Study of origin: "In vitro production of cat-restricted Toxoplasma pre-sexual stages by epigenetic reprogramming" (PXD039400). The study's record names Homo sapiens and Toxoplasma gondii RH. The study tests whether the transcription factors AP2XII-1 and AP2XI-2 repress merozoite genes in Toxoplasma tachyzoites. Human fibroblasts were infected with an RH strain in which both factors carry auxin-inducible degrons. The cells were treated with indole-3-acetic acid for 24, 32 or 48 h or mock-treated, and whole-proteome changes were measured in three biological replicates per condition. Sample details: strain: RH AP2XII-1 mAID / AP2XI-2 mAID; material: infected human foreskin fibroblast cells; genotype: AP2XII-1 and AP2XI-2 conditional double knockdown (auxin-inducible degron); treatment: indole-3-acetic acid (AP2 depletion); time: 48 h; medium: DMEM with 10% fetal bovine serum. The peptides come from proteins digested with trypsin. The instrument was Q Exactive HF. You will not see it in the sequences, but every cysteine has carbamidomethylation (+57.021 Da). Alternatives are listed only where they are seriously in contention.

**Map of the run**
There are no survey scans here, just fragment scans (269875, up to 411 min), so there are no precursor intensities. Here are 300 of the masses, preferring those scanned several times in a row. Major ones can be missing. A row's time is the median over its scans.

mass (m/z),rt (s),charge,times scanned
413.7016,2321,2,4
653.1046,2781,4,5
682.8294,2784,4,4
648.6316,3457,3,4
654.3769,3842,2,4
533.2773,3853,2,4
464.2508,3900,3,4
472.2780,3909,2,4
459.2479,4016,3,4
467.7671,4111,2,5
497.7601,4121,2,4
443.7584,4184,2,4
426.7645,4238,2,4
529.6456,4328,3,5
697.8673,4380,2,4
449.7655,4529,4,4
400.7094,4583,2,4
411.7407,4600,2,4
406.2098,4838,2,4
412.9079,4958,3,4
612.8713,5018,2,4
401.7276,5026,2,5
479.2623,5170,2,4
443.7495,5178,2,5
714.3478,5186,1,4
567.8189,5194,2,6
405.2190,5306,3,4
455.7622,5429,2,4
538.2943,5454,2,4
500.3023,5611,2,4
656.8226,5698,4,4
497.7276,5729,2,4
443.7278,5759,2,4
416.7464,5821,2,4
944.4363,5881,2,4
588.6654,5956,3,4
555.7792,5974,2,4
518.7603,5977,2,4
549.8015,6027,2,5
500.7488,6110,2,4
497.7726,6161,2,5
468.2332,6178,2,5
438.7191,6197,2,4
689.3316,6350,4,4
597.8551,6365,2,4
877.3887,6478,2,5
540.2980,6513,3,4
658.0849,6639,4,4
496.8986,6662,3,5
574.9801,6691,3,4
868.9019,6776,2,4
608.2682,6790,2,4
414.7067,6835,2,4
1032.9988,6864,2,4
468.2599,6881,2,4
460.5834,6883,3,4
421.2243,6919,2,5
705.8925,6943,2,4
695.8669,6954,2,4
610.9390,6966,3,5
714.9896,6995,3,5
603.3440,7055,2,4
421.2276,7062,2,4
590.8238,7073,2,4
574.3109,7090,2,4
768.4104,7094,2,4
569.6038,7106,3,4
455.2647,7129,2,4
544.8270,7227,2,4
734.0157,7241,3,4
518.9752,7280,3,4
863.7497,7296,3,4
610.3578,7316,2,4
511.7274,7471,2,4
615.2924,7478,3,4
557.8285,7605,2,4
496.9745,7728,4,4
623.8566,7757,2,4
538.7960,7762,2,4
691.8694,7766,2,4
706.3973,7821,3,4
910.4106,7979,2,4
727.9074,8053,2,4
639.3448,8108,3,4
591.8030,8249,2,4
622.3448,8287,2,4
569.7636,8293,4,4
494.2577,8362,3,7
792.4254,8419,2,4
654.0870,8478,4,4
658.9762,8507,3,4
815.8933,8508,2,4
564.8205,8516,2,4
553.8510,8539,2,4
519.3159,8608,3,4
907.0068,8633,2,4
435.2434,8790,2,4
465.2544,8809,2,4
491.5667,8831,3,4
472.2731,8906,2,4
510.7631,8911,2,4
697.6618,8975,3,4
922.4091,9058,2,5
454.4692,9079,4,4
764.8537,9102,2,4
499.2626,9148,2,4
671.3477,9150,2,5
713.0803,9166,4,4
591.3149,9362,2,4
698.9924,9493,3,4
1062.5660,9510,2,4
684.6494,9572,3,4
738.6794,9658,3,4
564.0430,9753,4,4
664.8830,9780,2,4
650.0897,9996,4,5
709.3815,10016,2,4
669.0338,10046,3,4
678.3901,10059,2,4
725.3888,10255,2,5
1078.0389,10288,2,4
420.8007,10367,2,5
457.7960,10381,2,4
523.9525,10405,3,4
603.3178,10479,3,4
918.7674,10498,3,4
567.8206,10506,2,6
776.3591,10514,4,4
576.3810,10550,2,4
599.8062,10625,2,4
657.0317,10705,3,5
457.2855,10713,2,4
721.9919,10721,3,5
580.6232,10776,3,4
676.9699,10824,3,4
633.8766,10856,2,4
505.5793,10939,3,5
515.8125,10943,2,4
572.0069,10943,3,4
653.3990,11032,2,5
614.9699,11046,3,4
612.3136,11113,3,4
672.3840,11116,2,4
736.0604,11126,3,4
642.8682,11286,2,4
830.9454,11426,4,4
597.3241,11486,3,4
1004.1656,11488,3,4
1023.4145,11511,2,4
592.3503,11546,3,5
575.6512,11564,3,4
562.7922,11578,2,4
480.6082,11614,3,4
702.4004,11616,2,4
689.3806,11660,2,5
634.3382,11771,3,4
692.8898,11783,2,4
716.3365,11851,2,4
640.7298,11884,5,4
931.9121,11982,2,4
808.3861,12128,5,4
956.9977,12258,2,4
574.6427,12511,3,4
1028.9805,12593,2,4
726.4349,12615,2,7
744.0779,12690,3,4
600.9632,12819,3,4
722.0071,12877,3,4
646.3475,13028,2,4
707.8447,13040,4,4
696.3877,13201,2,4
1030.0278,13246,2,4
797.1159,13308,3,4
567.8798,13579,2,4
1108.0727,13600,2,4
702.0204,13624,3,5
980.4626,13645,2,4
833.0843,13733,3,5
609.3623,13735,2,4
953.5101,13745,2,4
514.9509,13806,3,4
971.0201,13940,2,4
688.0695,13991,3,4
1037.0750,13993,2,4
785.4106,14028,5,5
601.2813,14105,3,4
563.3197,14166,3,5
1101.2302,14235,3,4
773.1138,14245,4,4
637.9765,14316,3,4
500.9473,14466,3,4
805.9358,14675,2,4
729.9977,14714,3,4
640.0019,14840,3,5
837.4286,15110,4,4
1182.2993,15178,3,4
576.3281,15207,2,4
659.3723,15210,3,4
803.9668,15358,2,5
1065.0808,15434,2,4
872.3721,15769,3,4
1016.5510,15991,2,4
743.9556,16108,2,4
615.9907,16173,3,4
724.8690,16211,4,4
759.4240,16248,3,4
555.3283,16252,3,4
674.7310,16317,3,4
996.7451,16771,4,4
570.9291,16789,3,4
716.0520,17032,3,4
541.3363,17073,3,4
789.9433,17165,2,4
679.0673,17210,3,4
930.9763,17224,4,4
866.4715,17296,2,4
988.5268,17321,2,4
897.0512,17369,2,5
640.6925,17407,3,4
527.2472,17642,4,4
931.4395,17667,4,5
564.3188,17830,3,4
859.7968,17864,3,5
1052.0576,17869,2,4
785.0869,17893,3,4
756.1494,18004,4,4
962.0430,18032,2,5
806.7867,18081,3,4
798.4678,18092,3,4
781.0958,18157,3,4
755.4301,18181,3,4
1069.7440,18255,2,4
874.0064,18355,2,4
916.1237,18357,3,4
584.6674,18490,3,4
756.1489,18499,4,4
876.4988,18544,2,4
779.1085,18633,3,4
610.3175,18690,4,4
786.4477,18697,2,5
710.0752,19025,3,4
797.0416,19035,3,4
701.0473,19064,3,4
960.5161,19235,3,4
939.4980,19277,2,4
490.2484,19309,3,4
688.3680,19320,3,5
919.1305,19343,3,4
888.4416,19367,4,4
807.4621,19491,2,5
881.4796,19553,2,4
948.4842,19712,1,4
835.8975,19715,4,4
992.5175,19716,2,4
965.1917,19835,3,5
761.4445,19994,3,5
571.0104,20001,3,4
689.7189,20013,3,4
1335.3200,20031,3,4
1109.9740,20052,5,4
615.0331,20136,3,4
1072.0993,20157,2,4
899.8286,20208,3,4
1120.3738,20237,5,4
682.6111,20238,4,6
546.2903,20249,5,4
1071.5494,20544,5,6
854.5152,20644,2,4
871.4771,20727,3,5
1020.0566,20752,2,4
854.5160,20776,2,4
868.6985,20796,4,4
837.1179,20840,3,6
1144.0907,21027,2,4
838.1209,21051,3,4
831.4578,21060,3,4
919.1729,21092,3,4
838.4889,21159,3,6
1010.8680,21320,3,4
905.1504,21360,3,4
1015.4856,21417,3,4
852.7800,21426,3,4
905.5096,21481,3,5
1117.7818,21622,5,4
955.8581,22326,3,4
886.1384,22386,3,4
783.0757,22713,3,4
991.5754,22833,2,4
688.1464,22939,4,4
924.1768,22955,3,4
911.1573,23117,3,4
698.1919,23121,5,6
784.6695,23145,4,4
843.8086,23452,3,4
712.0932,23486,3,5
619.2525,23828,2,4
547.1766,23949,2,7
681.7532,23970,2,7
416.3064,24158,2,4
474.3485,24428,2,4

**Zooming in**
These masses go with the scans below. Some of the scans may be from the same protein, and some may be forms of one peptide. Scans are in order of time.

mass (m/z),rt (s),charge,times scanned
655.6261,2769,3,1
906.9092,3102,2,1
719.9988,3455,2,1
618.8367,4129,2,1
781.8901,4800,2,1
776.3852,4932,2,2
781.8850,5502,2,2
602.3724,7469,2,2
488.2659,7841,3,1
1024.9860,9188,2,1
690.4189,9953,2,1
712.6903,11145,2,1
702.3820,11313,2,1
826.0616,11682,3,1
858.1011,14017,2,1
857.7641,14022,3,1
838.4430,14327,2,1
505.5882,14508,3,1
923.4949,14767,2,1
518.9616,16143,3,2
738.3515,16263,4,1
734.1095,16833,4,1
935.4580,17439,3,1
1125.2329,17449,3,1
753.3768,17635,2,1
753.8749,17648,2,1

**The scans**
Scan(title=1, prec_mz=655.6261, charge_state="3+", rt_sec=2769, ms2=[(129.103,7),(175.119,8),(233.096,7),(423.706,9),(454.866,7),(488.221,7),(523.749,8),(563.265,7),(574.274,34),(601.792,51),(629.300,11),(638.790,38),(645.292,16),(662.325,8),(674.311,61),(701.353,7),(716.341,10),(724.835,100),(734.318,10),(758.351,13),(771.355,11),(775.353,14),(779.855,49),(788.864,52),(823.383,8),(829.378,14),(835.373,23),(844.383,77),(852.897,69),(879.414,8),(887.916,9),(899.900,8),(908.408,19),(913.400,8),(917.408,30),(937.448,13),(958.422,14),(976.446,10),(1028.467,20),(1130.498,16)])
Top hit: MEQQTAETAEAEGERER, firm
Protein: Phosphoglycerate mutase family protein (BN1205_018260, A0A125YNC5, Toxoplasma gondii)
Explained peaks:
- y1, 175.12
- a2, 233.10
- y7^2, 423.71
- y8^2, 488.22
- y9^2, 523.75
- y10^2, 574.27
- y5-17, 629.30
- y11^2, 638.79
- y12^2, 674.31
- y13^2, 724.84
- y6-17, 758.35
- y14-18^2, 779.86
- y14^2, 788.86
- y7-17, 829.38
- y15-17^2, 844.38
- y15^2, 852.90
- y16-18^2, 908.41
- y16^2, 917.41
- y8-17, 958.42
- y9-18, 1028.47
- y10-17, 1130.50

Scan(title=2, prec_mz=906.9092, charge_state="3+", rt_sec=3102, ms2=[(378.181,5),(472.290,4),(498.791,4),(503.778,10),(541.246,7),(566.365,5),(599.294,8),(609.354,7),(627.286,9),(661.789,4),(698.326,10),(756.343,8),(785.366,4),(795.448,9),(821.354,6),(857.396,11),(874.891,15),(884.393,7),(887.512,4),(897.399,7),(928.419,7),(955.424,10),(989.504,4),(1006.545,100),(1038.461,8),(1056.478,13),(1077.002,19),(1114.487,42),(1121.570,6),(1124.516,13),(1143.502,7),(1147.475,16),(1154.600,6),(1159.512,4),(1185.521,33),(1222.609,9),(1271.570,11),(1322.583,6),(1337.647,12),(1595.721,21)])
Top hit: unknown

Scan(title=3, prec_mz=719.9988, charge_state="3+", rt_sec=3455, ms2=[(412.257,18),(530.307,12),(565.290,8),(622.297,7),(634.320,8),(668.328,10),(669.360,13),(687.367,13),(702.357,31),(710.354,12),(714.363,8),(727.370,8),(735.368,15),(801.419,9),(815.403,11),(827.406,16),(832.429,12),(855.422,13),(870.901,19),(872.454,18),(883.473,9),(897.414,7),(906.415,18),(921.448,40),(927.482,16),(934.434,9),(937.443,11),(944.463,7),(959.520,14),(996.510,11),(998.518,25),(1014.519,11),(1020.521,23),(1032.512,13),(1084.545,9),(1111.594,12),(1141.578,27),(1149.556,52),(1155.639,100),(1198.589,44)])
Top hit: GAFAASGTCHGGPDAVGDGLGQR, good
Protein: phosphoserine phosphatase (BN1205_053310, A0A0F7UV54, Toxoplasma gondii)
Explained peaks:
- y5, 530.31
- y14^2, 668.33
- y7, 702.36
- y18^2, 870.90
- y19-18^2, 897.41
- y19^2, 906.42
- y11, 1084.55
- y13, 1198.59

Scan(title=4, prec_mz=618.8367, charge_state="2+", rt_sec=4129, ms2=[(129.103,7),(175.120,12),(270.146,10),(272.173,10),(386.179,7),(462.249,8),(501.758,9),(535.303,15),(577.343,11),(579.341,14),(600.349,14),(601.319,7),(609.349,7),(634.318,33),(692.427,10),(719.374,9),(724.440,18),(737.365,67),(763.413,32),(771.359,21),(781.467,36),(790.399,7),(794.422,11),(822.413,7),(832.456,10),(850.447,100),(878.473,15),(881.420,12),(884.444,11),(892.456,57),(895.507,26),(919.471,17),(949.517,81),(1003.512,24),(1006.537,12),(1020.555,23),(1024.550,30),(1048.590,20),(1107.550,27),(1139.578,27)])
Top hit: TSVVLCTSTLR, firm
Protein: Phosphoglycerate mutase family protein (BN1205_018260, A0A125YNC5, Toxoplasma gondii)
Explained peaks:
- y1, 175.12
- b3-18, 270.15
- y6, 737.37
- y7, 850.45
- y8, 949.52
- y9, 1048.59

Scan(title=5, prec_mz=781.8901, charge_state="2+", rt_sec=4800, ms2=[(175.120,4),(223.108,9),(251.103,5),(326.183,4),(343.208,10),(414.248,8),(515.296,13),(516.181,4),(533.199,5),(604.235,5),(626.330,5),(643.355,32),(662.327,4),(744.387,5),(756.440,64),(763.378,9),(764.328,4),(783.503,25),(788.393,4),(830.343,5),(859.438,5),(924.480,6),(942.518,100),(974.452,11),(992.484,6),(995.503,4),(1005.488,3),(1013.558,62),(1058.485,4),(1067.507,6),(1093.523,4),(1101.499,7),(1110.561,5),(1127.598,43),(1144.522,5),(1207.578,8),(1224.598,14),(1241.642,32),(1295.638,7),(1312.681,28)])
Top hit: SYANNAWLQTAPAR, firm
Protein: Lysine decarboxylase domain-containing protein (BN1205_086450, B9Q1Y2, Toxoplasma gondii)
Explained peaks:
- y1, 175.12
- a2, 223.11
- b2, 251.10
- y3-17, 326.18
- y3, 343.21
- y4, 414.25
- y5, 515.30
- b5-17, 533.20
- b6-17, 604.24
- y6-17, 626.33
- y6, 643.36
- y7, 756.44
- y8, 942.52
- y9, 1013.56
- y10, 1127.60
- y11, 1241.64
- y12, 1312.68

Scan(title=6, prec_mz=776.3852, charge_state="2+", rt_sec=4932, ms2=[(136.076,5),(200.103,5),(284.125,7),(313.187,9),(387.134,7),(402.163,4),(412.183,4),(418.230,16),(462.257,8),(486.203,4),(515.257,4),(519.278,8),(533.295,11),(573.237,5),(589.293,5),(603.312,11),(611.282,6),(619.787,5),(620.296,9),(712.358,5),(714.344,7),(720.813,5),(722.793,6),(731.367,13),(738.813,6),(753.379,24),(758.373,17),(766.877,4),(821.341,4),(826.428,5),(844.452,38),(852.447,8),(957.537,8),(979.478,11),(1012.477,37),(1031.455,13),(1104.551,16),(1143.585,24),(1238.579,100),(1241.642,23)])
Top hit: QALPECVSFTPSSK at M+1, firm
Protein: Saccharopine dehydrogenase domain-containing protein (BN1205_030610, B9PZR5, Toxoplasma gondii)
Explained peaks:
- b2, 200.10
- b3, 313.19
- int. PEC, 387.13
- y4, 418.23
- int. PECV, 486.20
- y5, 519.28
- int. PECVS, 573.24
- y11-17^2, 611.28
- y11^2, 619.79
- y7, 753.38
- prec-18^2, 766.88
- y8, 852.45
- y9, 1012.48
- y11, 1238.58

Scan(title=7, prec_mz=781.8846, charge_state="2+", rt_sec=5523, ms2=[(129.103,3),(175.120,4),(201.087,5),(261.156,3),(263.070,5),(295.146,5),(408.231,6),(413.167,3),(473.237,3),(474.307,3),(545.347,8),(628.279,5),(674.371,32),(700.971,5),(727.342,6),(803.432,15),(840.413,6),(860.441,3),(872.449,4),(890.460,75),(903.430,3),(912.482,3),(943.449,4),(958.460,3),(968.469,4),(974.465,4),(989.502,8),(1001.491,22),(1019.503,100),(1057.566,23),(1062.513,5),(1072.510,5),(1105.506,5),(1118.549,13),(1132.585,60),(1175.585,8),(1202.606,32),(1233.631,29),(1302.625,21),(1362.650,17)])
Top hit: AEETLESEEASLVR, firm
Protein: Phosphoglycerate mutase family protein (BN1205_018260, A0A125YNC5, Toxoplasma gondii)
Explained peaks:
- y1, 175.12
- b2, 201.09
- b4-18, 413.17
- y4, 474.31
- y5, 545.35
- y7, 803.43
- y8-18, 872.45
- y8, 890.46
- y9-18, 1001.49
- y9, 1019.50
- y10, 1132.59
- y11, 1233.63

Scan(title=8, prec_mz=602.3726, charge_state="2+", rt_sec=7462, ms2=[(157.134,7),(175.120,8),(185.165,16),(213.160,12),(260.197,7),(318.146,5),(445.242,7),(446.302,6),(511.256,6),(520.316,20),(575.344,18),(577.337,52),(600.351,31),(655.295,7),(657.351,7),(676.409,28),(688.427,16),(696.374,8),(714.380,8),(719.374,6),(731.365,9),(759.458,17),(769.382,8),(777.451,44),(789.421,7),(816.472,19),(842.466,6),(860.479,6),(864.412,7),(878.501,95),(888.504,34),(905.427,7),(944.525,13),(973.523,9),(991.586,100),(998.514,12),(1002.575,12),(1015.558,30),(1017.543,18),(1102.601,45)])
Top hit: VIITTVGPYLK, firm
Protein: Saccharopine dehydrogenase domain-containing protein (BN1205_030610, B9PZR5, Toxoplasma gondii)
Explained peaks:
- a2, 185.17
- b2, 213.16
- y2, 260.20
- int. GPY, 318.15
- y4, 520.32
- y5, 577.34
- y6, 676.41
- y7, 777.45
- y8, 878.50
- y9, 991.59

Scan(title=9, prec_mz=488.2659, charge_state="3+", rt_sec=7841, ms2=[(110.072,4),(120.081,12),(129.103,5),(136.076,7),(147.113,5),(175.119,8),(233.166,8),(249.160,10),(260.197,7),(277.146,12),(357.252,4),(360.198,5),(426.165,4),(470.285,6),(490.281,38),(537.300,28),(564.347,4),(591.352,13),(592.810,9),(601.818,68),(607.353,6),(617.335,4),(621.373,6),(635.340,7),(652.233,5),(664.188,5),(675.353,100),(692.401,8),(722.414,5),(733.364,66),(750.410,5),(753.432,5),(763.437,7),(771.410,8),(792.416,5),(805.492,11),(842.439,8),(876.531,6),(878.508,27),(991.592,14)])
Top hit: IFEALRPFEQGR, firm
Protein: phosphoserine phosphatase (BN1205_053310, A0A0F7UV54, Toxoplasma gondii)
Explained peaks:
- imm. F, 120.08
- y1, 175.12
- a2, 233.17
- y3, 360.20
- y9^2, 537.30
- y10-18^2, 592.81
- y10^2, 601.82
- y11^2, 675.35
- y6, 733.36

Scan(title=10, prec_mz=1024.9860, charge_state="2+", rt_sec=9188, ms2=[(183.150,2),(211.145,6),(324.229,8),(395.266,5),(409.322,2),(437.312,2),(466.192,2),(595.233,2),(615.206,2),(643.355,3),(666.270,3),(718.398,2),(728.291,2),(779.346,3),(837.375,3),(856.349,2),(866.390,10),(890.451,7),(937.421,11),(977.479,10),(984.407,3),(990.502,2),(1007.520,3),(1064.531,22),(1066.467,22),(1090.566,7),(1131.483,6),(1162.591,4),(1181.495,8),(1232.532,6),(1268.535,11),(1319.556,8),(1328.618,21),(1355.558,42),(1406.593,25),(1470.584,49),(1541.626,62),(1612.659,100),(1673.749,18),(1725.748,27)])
Top hit: IPLIAADSSDEASLAEMCR, firm
Protein: Saccharopine dehydrogenase domain-containing protein (BN1205_030610, B9PZR5, Toxoplasma gondii)
Explained peaks:
- a2, 183.15
- b2, 211.15
- b3, 324.23
- int. PLIA, 395.27
- b4, 437.31
- y3, 466.19
- y4, 595.23
- y5, 666.27
- y6, 779.35
- y7, 866.39
- y8, 937.42
- y9, 1066.47
- y10, 1181.50
- y11, 1268.54
- y12, 1355.56
- y13, 1470.58
- y14, 1541.63
- y15, 1612.66
- y16, 1725.75

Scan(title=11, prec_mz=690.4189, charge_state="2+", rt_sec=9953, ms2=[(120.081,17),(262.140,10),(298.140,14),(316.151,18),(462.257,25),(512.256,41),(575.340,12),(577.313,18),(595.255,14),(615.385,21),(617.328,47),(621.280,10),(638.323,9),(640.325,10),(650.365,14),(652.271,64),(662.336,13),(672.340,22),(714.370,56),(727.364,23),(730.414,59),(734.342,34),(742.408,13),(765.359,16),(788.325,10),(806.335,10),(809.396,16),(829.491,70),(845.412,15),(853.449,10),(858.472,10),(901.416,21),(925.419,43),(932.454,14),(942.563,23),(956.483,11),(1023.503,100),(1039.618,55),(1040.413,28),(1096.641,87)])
Top hit: VAIGPLVDVQQLK, firm
Protein: phosphoserine phosphatase (BN1205_053310, A0A0F7UV54, Toxoplasma gondii)
Explained peaks:
- y5, 615.39
- y6, 730.41
- y7, 829.49
- y8, 942.56
- y9, 1039.62
- y10, 1096.64

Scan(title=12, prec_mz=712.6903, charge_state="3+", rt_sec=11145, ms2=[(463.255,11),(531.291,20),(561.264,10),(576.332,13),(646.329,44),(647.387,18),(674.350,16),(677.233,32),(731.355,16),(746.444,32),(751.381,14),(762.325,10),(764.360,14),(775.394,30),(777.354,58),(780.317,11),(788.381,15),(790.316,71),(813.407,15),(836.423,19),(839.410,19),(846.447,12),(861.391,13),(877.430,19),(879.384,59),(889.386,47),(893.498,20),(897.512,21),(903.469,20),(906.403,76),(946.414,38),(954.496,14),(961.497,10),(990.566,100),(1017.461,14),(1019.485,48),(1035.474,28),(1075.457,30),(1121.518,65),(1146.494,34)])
Top hit: THYCDLVGEAPFVALTSQK, firm
Protein: Saccharopine dehydrogenase domain-containing protein (BN1205_030610, B9PZR5, Toxoplasma gondii)
Explained peaks:
- y4, 463.26
- y5, 576.33
- b5, 677.23
- y7, 746.44
- a6, 762.33
- b6, 790.32
- a7, 861.39
- b7, 889.39
- y8, 893.50
- b8, 946.41
- y9, 990.57
- b9, 1075.46
- b10, 1146.49

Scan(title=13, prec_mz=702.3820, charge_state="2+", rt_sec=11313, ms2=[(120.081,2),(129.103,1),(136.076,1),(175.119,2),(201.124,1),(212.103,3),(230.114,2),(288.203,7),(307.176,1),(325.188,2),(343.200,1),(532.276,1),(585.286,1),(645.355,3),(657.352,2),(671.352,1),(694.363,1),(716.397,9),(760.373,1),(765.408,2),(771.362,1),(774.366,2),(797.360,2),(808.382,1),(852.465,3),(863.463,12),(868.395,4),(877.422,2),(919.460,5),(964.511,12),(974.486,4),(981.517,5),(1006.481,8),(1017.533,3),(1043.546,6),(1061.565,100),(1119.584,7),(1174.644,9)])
Top hit: QTIPTFALEDLR, firm
Protein: Phosphoglycerate mutase family protein (BN1205_018260, A0A125YNC5, Toxoplasma gondii)
Explained peaks:
- imm. F, 120.08
- y1, 175.12
- b2-18, 212.10
- b2, 230.11
- y2, 288.20
- b3-18, 325.19
- b3, 343.20
- y4, 532.28
- y5, 645.36
- y6, 716.40
- y7, 863.46
- y8, 964.51
- y9-18, 1043.55
- y9, 1061.57
- y10, 1174.64

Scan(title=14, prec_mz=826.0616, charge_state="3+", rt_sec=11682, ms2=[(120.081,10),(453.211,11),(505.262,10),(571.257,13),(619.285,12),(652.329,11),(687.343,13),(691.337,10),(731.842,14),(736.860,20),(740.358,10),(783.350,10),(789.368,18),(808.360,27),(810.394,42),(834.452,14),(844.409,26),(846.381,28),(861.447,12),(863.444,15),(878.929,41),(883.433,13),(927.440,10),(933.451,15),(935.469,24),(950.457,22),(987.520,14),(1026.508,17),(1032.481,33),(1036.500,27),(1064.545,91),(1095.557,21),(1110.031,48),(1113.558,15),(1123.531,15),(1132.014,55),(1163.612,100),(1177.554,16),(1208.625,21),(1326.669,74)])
Top hit: LVAEYFCEHYVTENGEFLVR at M+1, good
Protein: Saccharopine dehydrogenase domain-containing protein (BN1205_030610, B9PZR5, Toxoplasma gondii)
Explained peaks:
- imm. F, 120.08
- y7, 834.45
- y9, 1064.55
- y18^2, 1132.01
- y10, 1163.61
- y11, 1326.67

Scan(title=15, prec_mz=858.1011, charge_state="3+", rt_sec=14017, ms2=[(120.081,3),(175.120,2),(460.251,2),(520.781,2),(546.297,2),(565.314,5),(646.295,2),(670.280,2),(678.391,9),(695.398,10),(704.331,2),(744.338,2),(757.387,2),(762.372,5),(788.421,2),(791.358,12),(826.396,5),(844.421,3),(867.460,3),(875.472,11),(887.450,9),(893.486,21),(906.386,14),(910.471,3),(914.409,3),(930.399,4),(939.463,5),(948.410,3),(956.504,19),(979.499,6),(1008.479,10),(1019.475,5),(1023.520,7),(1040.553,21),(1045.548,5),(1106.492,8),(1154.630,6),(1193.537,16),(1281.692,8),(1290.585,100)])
Top hit: HQVSLLSQFLQPSSLDSEDEGVR at M+1, firm
Protein: phosphoserine phosphatase (BN1205_053310, A0A0F7UV54, Toxoplasma gondii)
Explained peaks:
- imm. F, 120.08
- y1, 175.12
- y4, 460.25
- b9^2, 520.78
- b5, 565.31
- b6, 678.39
- y6, 704.33
- y7, 791.36
- b8-18, 875.47
- b8, 893.49
- y8, 906.39
- y9, 1019.48
- b9-17, 1023.52
- b9, 1040.55
- y10, 1106.49
- y11, 1193.54
- b11, 1281.69
- y12, 1290.59

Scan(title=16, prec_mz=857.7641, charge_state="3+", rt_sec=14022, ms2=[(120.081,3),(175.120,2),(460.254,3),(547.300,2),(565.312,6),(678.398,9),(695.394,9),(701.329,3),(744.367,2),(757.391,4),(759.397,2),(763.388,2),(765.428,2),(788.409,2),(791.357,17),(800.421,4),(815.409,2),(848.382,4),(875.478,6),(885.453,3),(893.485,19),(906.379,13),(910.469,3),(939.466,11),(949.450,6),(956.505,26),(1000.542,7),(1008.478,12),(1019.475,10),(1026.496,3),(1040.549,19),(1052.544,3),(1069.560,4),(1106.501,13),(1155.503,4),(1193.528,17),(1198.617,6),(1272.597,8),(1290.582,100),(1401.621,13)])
Top hit: HQVSLLSQFLQPSSLDSEDEGVR, firm
Protein: phosphoserine phosphatase (BN1205_053310, A0A0F7UV54, Toxoplasma gondii)
Explained peaks:
- imm. F, 120.08
- y1, 175.12
- y4, 460.25
- b5-18, 547.30
- b5, 565.31
- b6, 678.40
- b7, 765.43
- y7, 791.36
- b8-18, 875.48
- b8, 893.49
- y8, 906.38
- y9, 1019.48
- b9, 1040.55
- y10, 1106.50
- y11, 1193.53
- y12, 1290.58
- y13-17, 1401.62

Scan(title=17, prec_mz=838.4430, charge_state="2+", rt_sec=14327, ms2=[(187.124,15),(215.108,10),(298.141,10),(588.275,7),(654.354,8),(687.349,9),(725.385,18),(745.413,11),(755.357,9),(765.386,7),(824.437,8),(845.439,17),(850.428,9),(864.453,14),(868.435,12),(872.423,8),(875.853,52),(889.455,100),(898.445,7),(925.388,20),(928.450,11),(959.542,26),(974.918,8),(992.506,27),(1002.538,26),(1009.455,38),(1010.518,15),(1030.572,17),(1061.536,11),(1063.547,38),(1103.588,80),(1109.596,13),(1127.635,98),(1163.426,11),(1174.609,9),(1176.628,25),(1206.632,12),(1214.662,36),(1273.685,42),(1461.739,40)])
Top hit: TIGMGITLPFEGGLNR, good
Protein: Lysine decarboxylase domain-containing protein (BN1205_086450, B9Q1Y2, Toxoplasma gondii)
Explained peaks:
- y8-17, 872.42
- y8, 889.46
- y9, 1002.54
- y10, 1103.59
- y12, 1273.69
- y14, 1461.74
Likely also present: TSYVHVETDGRDDCDVVSLPVDAVAYVTGSK/4 at m/z 839.40, with b5 588.28, b6 687.35, y7 725.39, y10 1010.52, y12 1206.63

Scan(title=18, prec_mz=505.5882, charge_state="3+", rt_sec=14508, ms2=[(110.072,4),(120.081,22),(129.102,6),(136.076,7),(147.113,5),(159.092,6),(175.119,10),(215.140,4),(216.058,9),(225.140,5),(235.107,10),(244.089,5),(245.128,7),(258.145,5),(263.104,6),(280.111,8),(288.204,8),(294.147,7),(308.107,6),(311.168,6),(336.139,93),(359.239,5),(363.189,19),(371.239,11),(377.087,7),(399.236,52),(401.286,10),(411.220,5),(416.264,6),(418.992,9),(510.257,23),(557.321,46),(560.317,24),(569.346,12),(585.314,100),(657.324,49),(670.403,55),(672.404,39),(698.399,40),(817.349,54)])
Top hit: RLEWLCFFSEK, firm
Protein: Lysine decarboxylase domain-containing protein (BN1205_086450, B9Q1Y2, Toxoplasma gondii)
Explained peaks:
- imm. F, 120.08
- y1-18, 129.10
- y1, 147.11
- imm. W, 159.09
- int. FS, 235.11
- y2-18, 258.15
- int. CF-28, 280.11
- int. CF, 308.11
- y3, 363.19
- a3, 371.24
- b3, 399.24
- y4, 510.26
- a4, 557.32
- b4, 585.31
- y5, 657.32
- a5, 670.40
- b5, 698.40
- y6, 817.35

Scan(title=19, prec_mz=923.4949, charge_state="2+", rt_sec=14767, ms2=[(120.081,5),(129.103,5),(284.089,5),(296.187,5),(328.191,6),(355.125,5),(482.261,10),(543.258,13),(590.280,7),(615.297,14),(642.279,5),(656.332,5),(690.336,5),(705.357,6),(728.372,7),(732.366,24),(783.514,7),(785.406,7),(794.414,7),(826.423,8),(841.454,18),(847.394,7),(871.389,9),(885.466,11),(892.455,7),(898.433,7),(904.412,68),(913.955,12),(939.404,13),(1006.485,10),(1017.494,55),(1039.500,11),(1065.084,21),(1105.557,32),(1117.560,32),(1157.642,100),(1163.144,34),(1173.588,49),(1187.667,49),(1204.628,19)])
Top hit: none found

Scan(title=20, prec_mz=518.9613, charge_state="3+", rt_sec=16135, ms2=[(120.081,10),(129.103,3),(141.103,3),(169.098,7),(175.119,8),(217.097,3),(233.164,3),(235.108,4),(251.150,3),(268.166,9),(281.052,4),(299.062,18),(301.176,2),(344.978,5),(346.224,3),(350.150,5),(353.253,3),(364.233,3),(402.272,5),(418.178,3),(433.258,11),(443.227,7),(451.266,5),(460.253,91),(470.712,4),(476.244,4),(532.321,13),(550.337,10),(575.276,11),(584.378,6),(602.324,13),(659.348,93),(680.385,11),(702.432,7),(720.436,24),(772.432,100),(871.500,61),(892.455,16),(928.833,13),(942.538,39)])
Top hit: HLLSVLGLFDPSTR, firm
Protein: Phosphoglycerate mutase family protein (BN1205_018260, A0A125YNC5, Toxoplasma gondii)
Explained peaks:
- imm. F, 120.08
- y1, 175.12
- b2, 251.15
- b3-18, 346.22
- b3, 364.23
- b4-18, 433.26
- y4-17, 443.23
- b4, 451.27
- y4, 460.25
- b5-18, 532.32
- b5, 550.34
- y5, 575.28
- b7-18, 702.43
- b7, 720.44
- y8, 892.46

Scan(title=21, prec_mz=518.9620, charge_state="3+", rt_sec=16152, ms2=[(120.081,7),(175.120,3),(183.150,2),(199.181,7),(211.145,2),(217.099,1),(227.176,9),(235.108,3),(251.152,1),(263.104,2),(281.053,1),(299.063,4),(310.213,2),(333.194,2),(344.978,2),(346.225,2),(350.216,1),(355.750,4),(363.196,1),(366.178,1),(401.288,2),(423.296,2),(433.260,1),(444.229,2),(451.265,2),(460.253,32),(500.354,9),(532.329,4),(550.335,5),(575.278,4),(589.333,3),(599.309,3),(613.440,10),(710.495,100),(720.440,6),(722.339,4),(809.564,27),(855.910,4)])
Same precursor as scan 20 and at about the same time. Shared peaks include that scan's b2, b4, b5, b7, y1, y4 and y5.
Top hit: HLLSVLGLFDPSTR, firm
Protein: Phosphoglycerate mutase family protein (BN1205_018260, A0A125YNC5, Toxoplasma gondii)
Explained peaks:
- imm. F, 120.08
- y1, 175.12
- b2, 251.15
- b3-18, 346.23
- y3, 363.20
- b4-18, 433.26
- b4, 451.27
- y4, 460.25
- b5-18, 532.33
- b5, 550.34
- y5, 575.28
- b7, 720.44
- y6, 722.34

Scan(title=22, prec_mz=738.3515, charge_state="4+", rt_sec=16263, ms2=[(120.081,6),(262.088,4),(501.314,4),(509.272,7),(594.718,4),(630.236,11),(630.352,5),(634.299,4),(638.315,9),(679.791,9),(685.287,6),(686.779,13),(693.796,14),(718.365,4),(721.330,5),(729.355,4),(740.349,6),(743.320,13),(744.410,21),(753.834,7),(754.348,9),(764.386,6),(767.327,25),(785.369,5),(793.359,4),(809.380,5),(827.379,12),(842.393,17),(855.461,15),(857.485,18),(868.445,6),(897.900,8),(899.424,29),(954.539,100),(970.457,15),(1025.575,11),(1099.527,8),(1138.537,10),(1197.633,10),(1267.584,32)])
Top hit: FM(+15.99)THDKDFGYGAFFIMAPLNEQVVR at M+1, good
Protein: Saccharopine dehydrogenase domain-containing protein (BN1205_030610, B9PZR5, Toxoplasma gondii)
Explained peaks:
- imm. F, 120.08
- y4, 501.31
- b5-18, 630.24
- y5, 630.35
- b12-17^2, 685.29
- b12^2, 693.80
- b13^2, 767.33
- y7, 857.49
- y8, 954.54
- y9, 1025.58

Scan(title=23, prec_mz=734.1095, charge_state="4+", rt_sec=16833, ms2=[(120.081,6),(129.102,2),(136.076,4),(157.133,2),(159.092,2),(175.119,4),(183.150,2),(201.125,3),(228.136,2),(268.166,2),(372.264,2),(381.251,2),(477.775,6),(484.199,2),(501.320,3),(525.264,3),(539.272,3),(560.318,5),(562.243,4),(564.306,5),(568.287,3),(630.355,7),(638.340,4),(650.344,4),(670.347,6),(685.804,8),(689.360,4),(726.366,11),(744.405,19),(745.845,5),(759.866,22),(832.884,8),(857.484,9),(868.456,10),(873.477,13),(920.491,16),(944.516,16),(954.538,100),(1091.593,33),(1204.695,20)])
Top hit: FMTHDKDFGYGAFFIMAPLNEQVVR, good
Protein: Saccharopine dehydrogenase domain-containing protein (BN1205_030610, B9PZR5, Toxoplasma gondii)
Explained peaks:
- imm. F, 120.08
- imm. Y, 136.08
- y1, 175.12
- int. LN, 228.14
- y8^2, 477.78
- y4, 501.32
- int. FFIM, 539.27
- y5, 630.36
- b12^2, 685.80
- y6, 744.41
- y7, 857.48
- y8, 954.54

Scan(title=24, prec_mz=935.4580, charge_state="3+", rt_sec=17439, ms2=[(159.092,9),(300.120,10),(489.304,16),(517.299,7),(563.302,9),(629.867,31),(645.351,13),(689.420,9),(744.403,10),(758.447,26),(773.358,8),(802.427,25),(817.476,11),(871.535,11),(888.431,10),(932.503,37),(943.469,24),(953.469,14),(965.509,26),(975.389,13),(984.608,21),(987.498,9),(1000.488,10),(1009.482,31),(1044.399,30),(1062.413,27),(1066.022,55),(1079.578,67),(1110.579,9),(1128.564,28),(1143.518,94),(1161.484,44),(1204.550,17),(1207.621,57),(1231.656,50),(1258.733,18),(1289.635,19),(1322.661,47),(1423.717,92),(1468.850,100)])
Top hit: VVHCCGFDSVPSDLSCLLLQDAALK, good
Protein: Saccharopine dehydrogenase domain-containing protein (BN1205_030610, B9PZR5, Toxoplasma gondii)
Explained peaks:
- int. PSD, 300.12
- y5, 517.30
- y6, 645.35
- y7, 758.45
- y8, 871.54
- b8, 975.39
- y9, 984.61
- b9-18, 1044.40
- b9, 1062.41
- y20-18^2, 1066.02
- b10, 1161.48
- y11, 1231.66
Likely also present: FLWTNEFDQTVSALAK/2 at m/z 935.48, with y5 489.30, y7 689.42, y8 817.48, y9 932.50, y10 1079.58, y12 1322.66, y13 1423.72

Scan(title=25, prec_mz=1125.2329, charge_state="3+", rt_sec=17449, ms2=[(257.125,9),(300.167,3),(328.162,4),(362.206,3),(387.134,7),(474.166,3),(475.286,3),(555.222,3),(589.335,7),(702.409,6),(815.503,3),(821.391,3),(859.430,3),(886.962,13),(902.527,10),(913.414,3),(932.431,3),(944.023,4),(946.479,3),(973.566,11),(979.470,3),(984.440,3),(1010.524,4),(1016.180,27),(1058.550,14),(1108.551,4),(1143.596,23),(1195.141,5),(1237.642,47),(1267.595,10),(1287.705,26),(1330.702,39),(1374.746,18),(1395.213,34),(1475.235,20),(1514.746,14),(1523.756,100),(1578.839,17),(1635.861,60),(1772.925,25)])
Top hit: AANAPCESVSTAVTELHGGFSGGTVASLLNLAGSK, firm
Protein: Saccharopine dehydrogenase domain-containing protein (BN1205_030610, B9PZR5, Toxoplasma gondii)
Explained peaks:
- b3, 257.13
- a4, 300.17
- b4, 328.16
- y4, 362.21
- int. PCE, 387.13
- int. PCES, 474.17
- y5, 475.29
- y6, 589.34
- y7, 702.41
- y8, 815.50
- y19^2, 886.96
- y9, 902.53
- y10, 973.57
- y22^2, 1058.55
- y24^2, 1143.60
- y26^2, 1237.64
- y14, 1287.71
- y28^2, 1330.70
- y15, 1374.75
- y29^2, 1395.21
- y30^2, 1475.24
- y31-18^2, 1514.75
- y31^2, 1523.76
- y17, 1578.84
- y18, 1635.86
- y19, 1772.93

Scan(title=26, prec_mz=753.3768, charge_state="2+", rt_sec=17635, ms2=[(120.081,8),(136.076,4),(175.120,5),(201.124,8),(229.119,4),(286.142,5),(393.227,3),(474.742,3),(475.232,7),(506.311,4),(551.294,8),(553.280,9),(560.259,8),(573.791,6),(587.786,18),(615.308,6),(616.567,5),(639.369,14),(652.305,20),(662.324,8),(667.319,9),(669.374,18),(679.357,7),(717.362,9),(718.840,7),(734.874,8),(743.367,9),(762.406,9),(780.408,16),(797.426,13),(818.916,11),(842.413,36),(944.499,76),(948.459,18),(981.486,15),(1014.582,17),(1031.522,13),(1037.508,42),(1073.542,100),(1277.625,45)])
Top hit: DLGFEFQYLFAR, firm
Protein: Lysine decarboxylase domain-containing protein (BN1205_086450, B9Q1Y2, Toxoplasma gondii)
Explained peaks:
- imm. F, 120.08
- imm. Y, 136.08
- y1, 175.12
- a2, 201.12
- b2, 229.12
- b3, 286.14
- y3, 393.23
- y4, 506.31
- y5, 669.37
- y6-17, 780.41
- y6, 797.43
- y7, 944.50
- y8, 1073.54
- y10, 1277.63

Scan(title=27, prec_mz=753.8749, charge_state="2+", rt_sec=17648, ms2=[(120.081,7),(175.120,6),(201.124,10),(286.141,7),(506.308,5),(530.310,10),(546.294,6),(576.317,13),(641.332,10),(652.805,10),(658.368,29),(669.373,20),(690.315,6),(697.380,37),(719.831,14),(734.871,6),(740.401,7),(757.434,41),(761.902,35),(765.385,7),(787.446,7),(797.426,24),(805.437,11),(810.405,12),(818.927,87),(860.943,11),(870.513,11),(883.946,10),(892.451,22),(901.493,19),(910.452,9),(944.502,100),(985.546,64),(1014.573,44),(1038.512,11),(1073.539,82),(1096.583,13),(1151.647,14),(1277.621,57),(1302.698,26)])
Top hit: DLGFEFQYLFAR at M+1, firm
Protein: Lysine decarboxylase domain-containing protein (BN1205_086450, B9Q1Y2, Toxoplasma gondii)
Explained peaks:
- imm. F, 120.08
- y1, 175.12
- a2, 201.12
- b3, 286.14
- y4, 506.31
- y5, 669.37
- y6, 797.43
- y7, 944.50
- y8, 1073.54
- y10, 1277.62

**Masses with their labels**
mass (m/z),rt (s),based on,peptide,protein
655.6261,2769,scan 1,MEQQTAETAEAEGERER,Phosphoglycerate mutase family protein (A0A125YNC5)
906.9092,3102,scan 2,unlabelled,-
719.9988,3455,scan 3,GAFAASGTCHGGPDAVGDGLGQR,phosphoserine phosphatase (A0A0F7UV54)
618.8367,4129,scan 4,TSVVLCTSTLR,Phosphoglycerate mutase family protein (A0A125YNC5)
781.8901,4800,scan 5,SYANNAWLQTAPAR,Lysine decarboxylase domain-containing protein (B9Q1Y2)
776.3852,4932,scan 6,QALPECVSFTPSSK at M+1,Saccharopine dehydrogenase domain-containing protein (B9PZR5)
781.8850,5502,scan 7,AEETLESEEASLVR,Phosphoglycerate mutase family protein (A0A125YNC5)
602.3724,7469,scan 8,VIITTVGPYLK,Saccharopine dehydrogenase domain-containing protein (B9PZR5)
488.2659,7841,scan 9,IFEALRPFEQGR,phosphoserine phosphatase (A0A0F7UV54)
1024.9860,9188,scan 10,IPLIAADSSDEASLAEMCR,Saccharopine dehydrogenase domain-containing protein (B9PZR5)
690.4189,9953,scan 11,VAIGPLVDVQQLK,phosphoserine phosphatase (A0A0F7UV54)
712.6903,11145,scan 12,THYCDLVGEAPFVALTSQK,Saccharopine dehydrogenase domain-containing protein (B9PZR5)
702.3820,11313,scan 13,QTIPTFALEDLR,Phosphoglycerate mutase family protein (A0A125YNC5)
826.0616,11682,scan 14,LVAEYFCEHYVTENGEFLVR at M+1,Saccharopine dehydrogenase domain-containing protein (B9PZR5)
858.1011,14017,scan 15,HQVSLLSQFLQPSSLDSEDEGVR at M+1,phosphoserine phosphatase (A0A0F7UV54)
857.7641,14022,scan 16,HQVSLLSQFLQPSSLDSEDEGVR,phosphoserine phosphatase (A0A0F7UV54)
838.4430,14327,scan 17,TIGMGITLPFEGGLNR,Lysine decarboxylase domain-containing protein (B9Q1Y2)
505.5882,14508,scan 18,RLEWLCFFSEK,Lysine decarboxylase domain-containing protein (B9Q1Y2)
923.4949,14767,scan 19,unlabelled,-
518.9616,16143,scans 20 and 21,HLLSVLGLFDPSTR,Phosphoglycerate mutase family protein (A0A125YNC5)
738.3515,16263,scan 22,FM(+15.99)THDKDFGYGAFFIMAPLNEQVVR at M+1,Saccharopine dehydrogenase domain-containing protein (B9PZR5)
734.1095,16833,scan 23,FMTHDKDFGYGAFFIMAPLNEQVVR,Saccharopine dehydrogenase domain-containing protein (B9PZR5)
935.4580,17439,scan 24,VVHCCGFDSVPSDLSCLLLQDAALK,Saccharopine dehydrogenase domain-containing protein (B9PZR5)
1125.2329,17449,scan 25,AANAPCESVSTAVTELHGGFSGGTVASLLNLAGSK,Saccharopine dehydrogenase domain-containing protein (B9PZR5)
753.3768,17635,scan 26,DLGFEFQYLFAR,Lysine decarboxylase domain-containing protein (B9Q1Y2)
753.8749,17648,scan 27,DLGFEFQYLFAR at M+1,Lysine decarboxylase domain-containing protein (B9Q1Y2)

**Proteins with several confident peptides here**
- Scans 1, 4, 7, 13, 20 and 21: 5 peptides of Phosphoglycerate mutase family protein (BN1205_018260, A0A125YNC5, Toxoplasma gondii). These scans cover residues 139-155, 179-189, 225-250 and 390-403 of its 735 residues.
- Scans 3, 9, 11, 15 and 16: 4 peptides of phosphoserine phosphatase (BN1205_053310, A0A0F7UV54, Toxoplasma gondii). These scans cover residues 963-985, 1253-1264, 1467-1489 and 1584-1596 of its 1848 residues.
- Scans 5, 17, 18, 26 and 27: 4 peptides of Lysine decarboxylase domain-containing protein (BN1205_086450, B9Q1Y2, Toxoplasma gondii). These scans cover residues 33-46, 128-138, 218-233 and 238-249 of its 361 residues.
- Scans 6, 8, 10, 12, 14, 22, 23, 24 and 25: 8 peptides of Saccharopine dehydrogenase domain-containing protein (BN1205_030610, B9PZR5, Toxoplasma gondii). These scans cover residues 27-46, 77-95, 99-109, 123-141, 153-212, 223-236 and 243-267 of its 440 residues.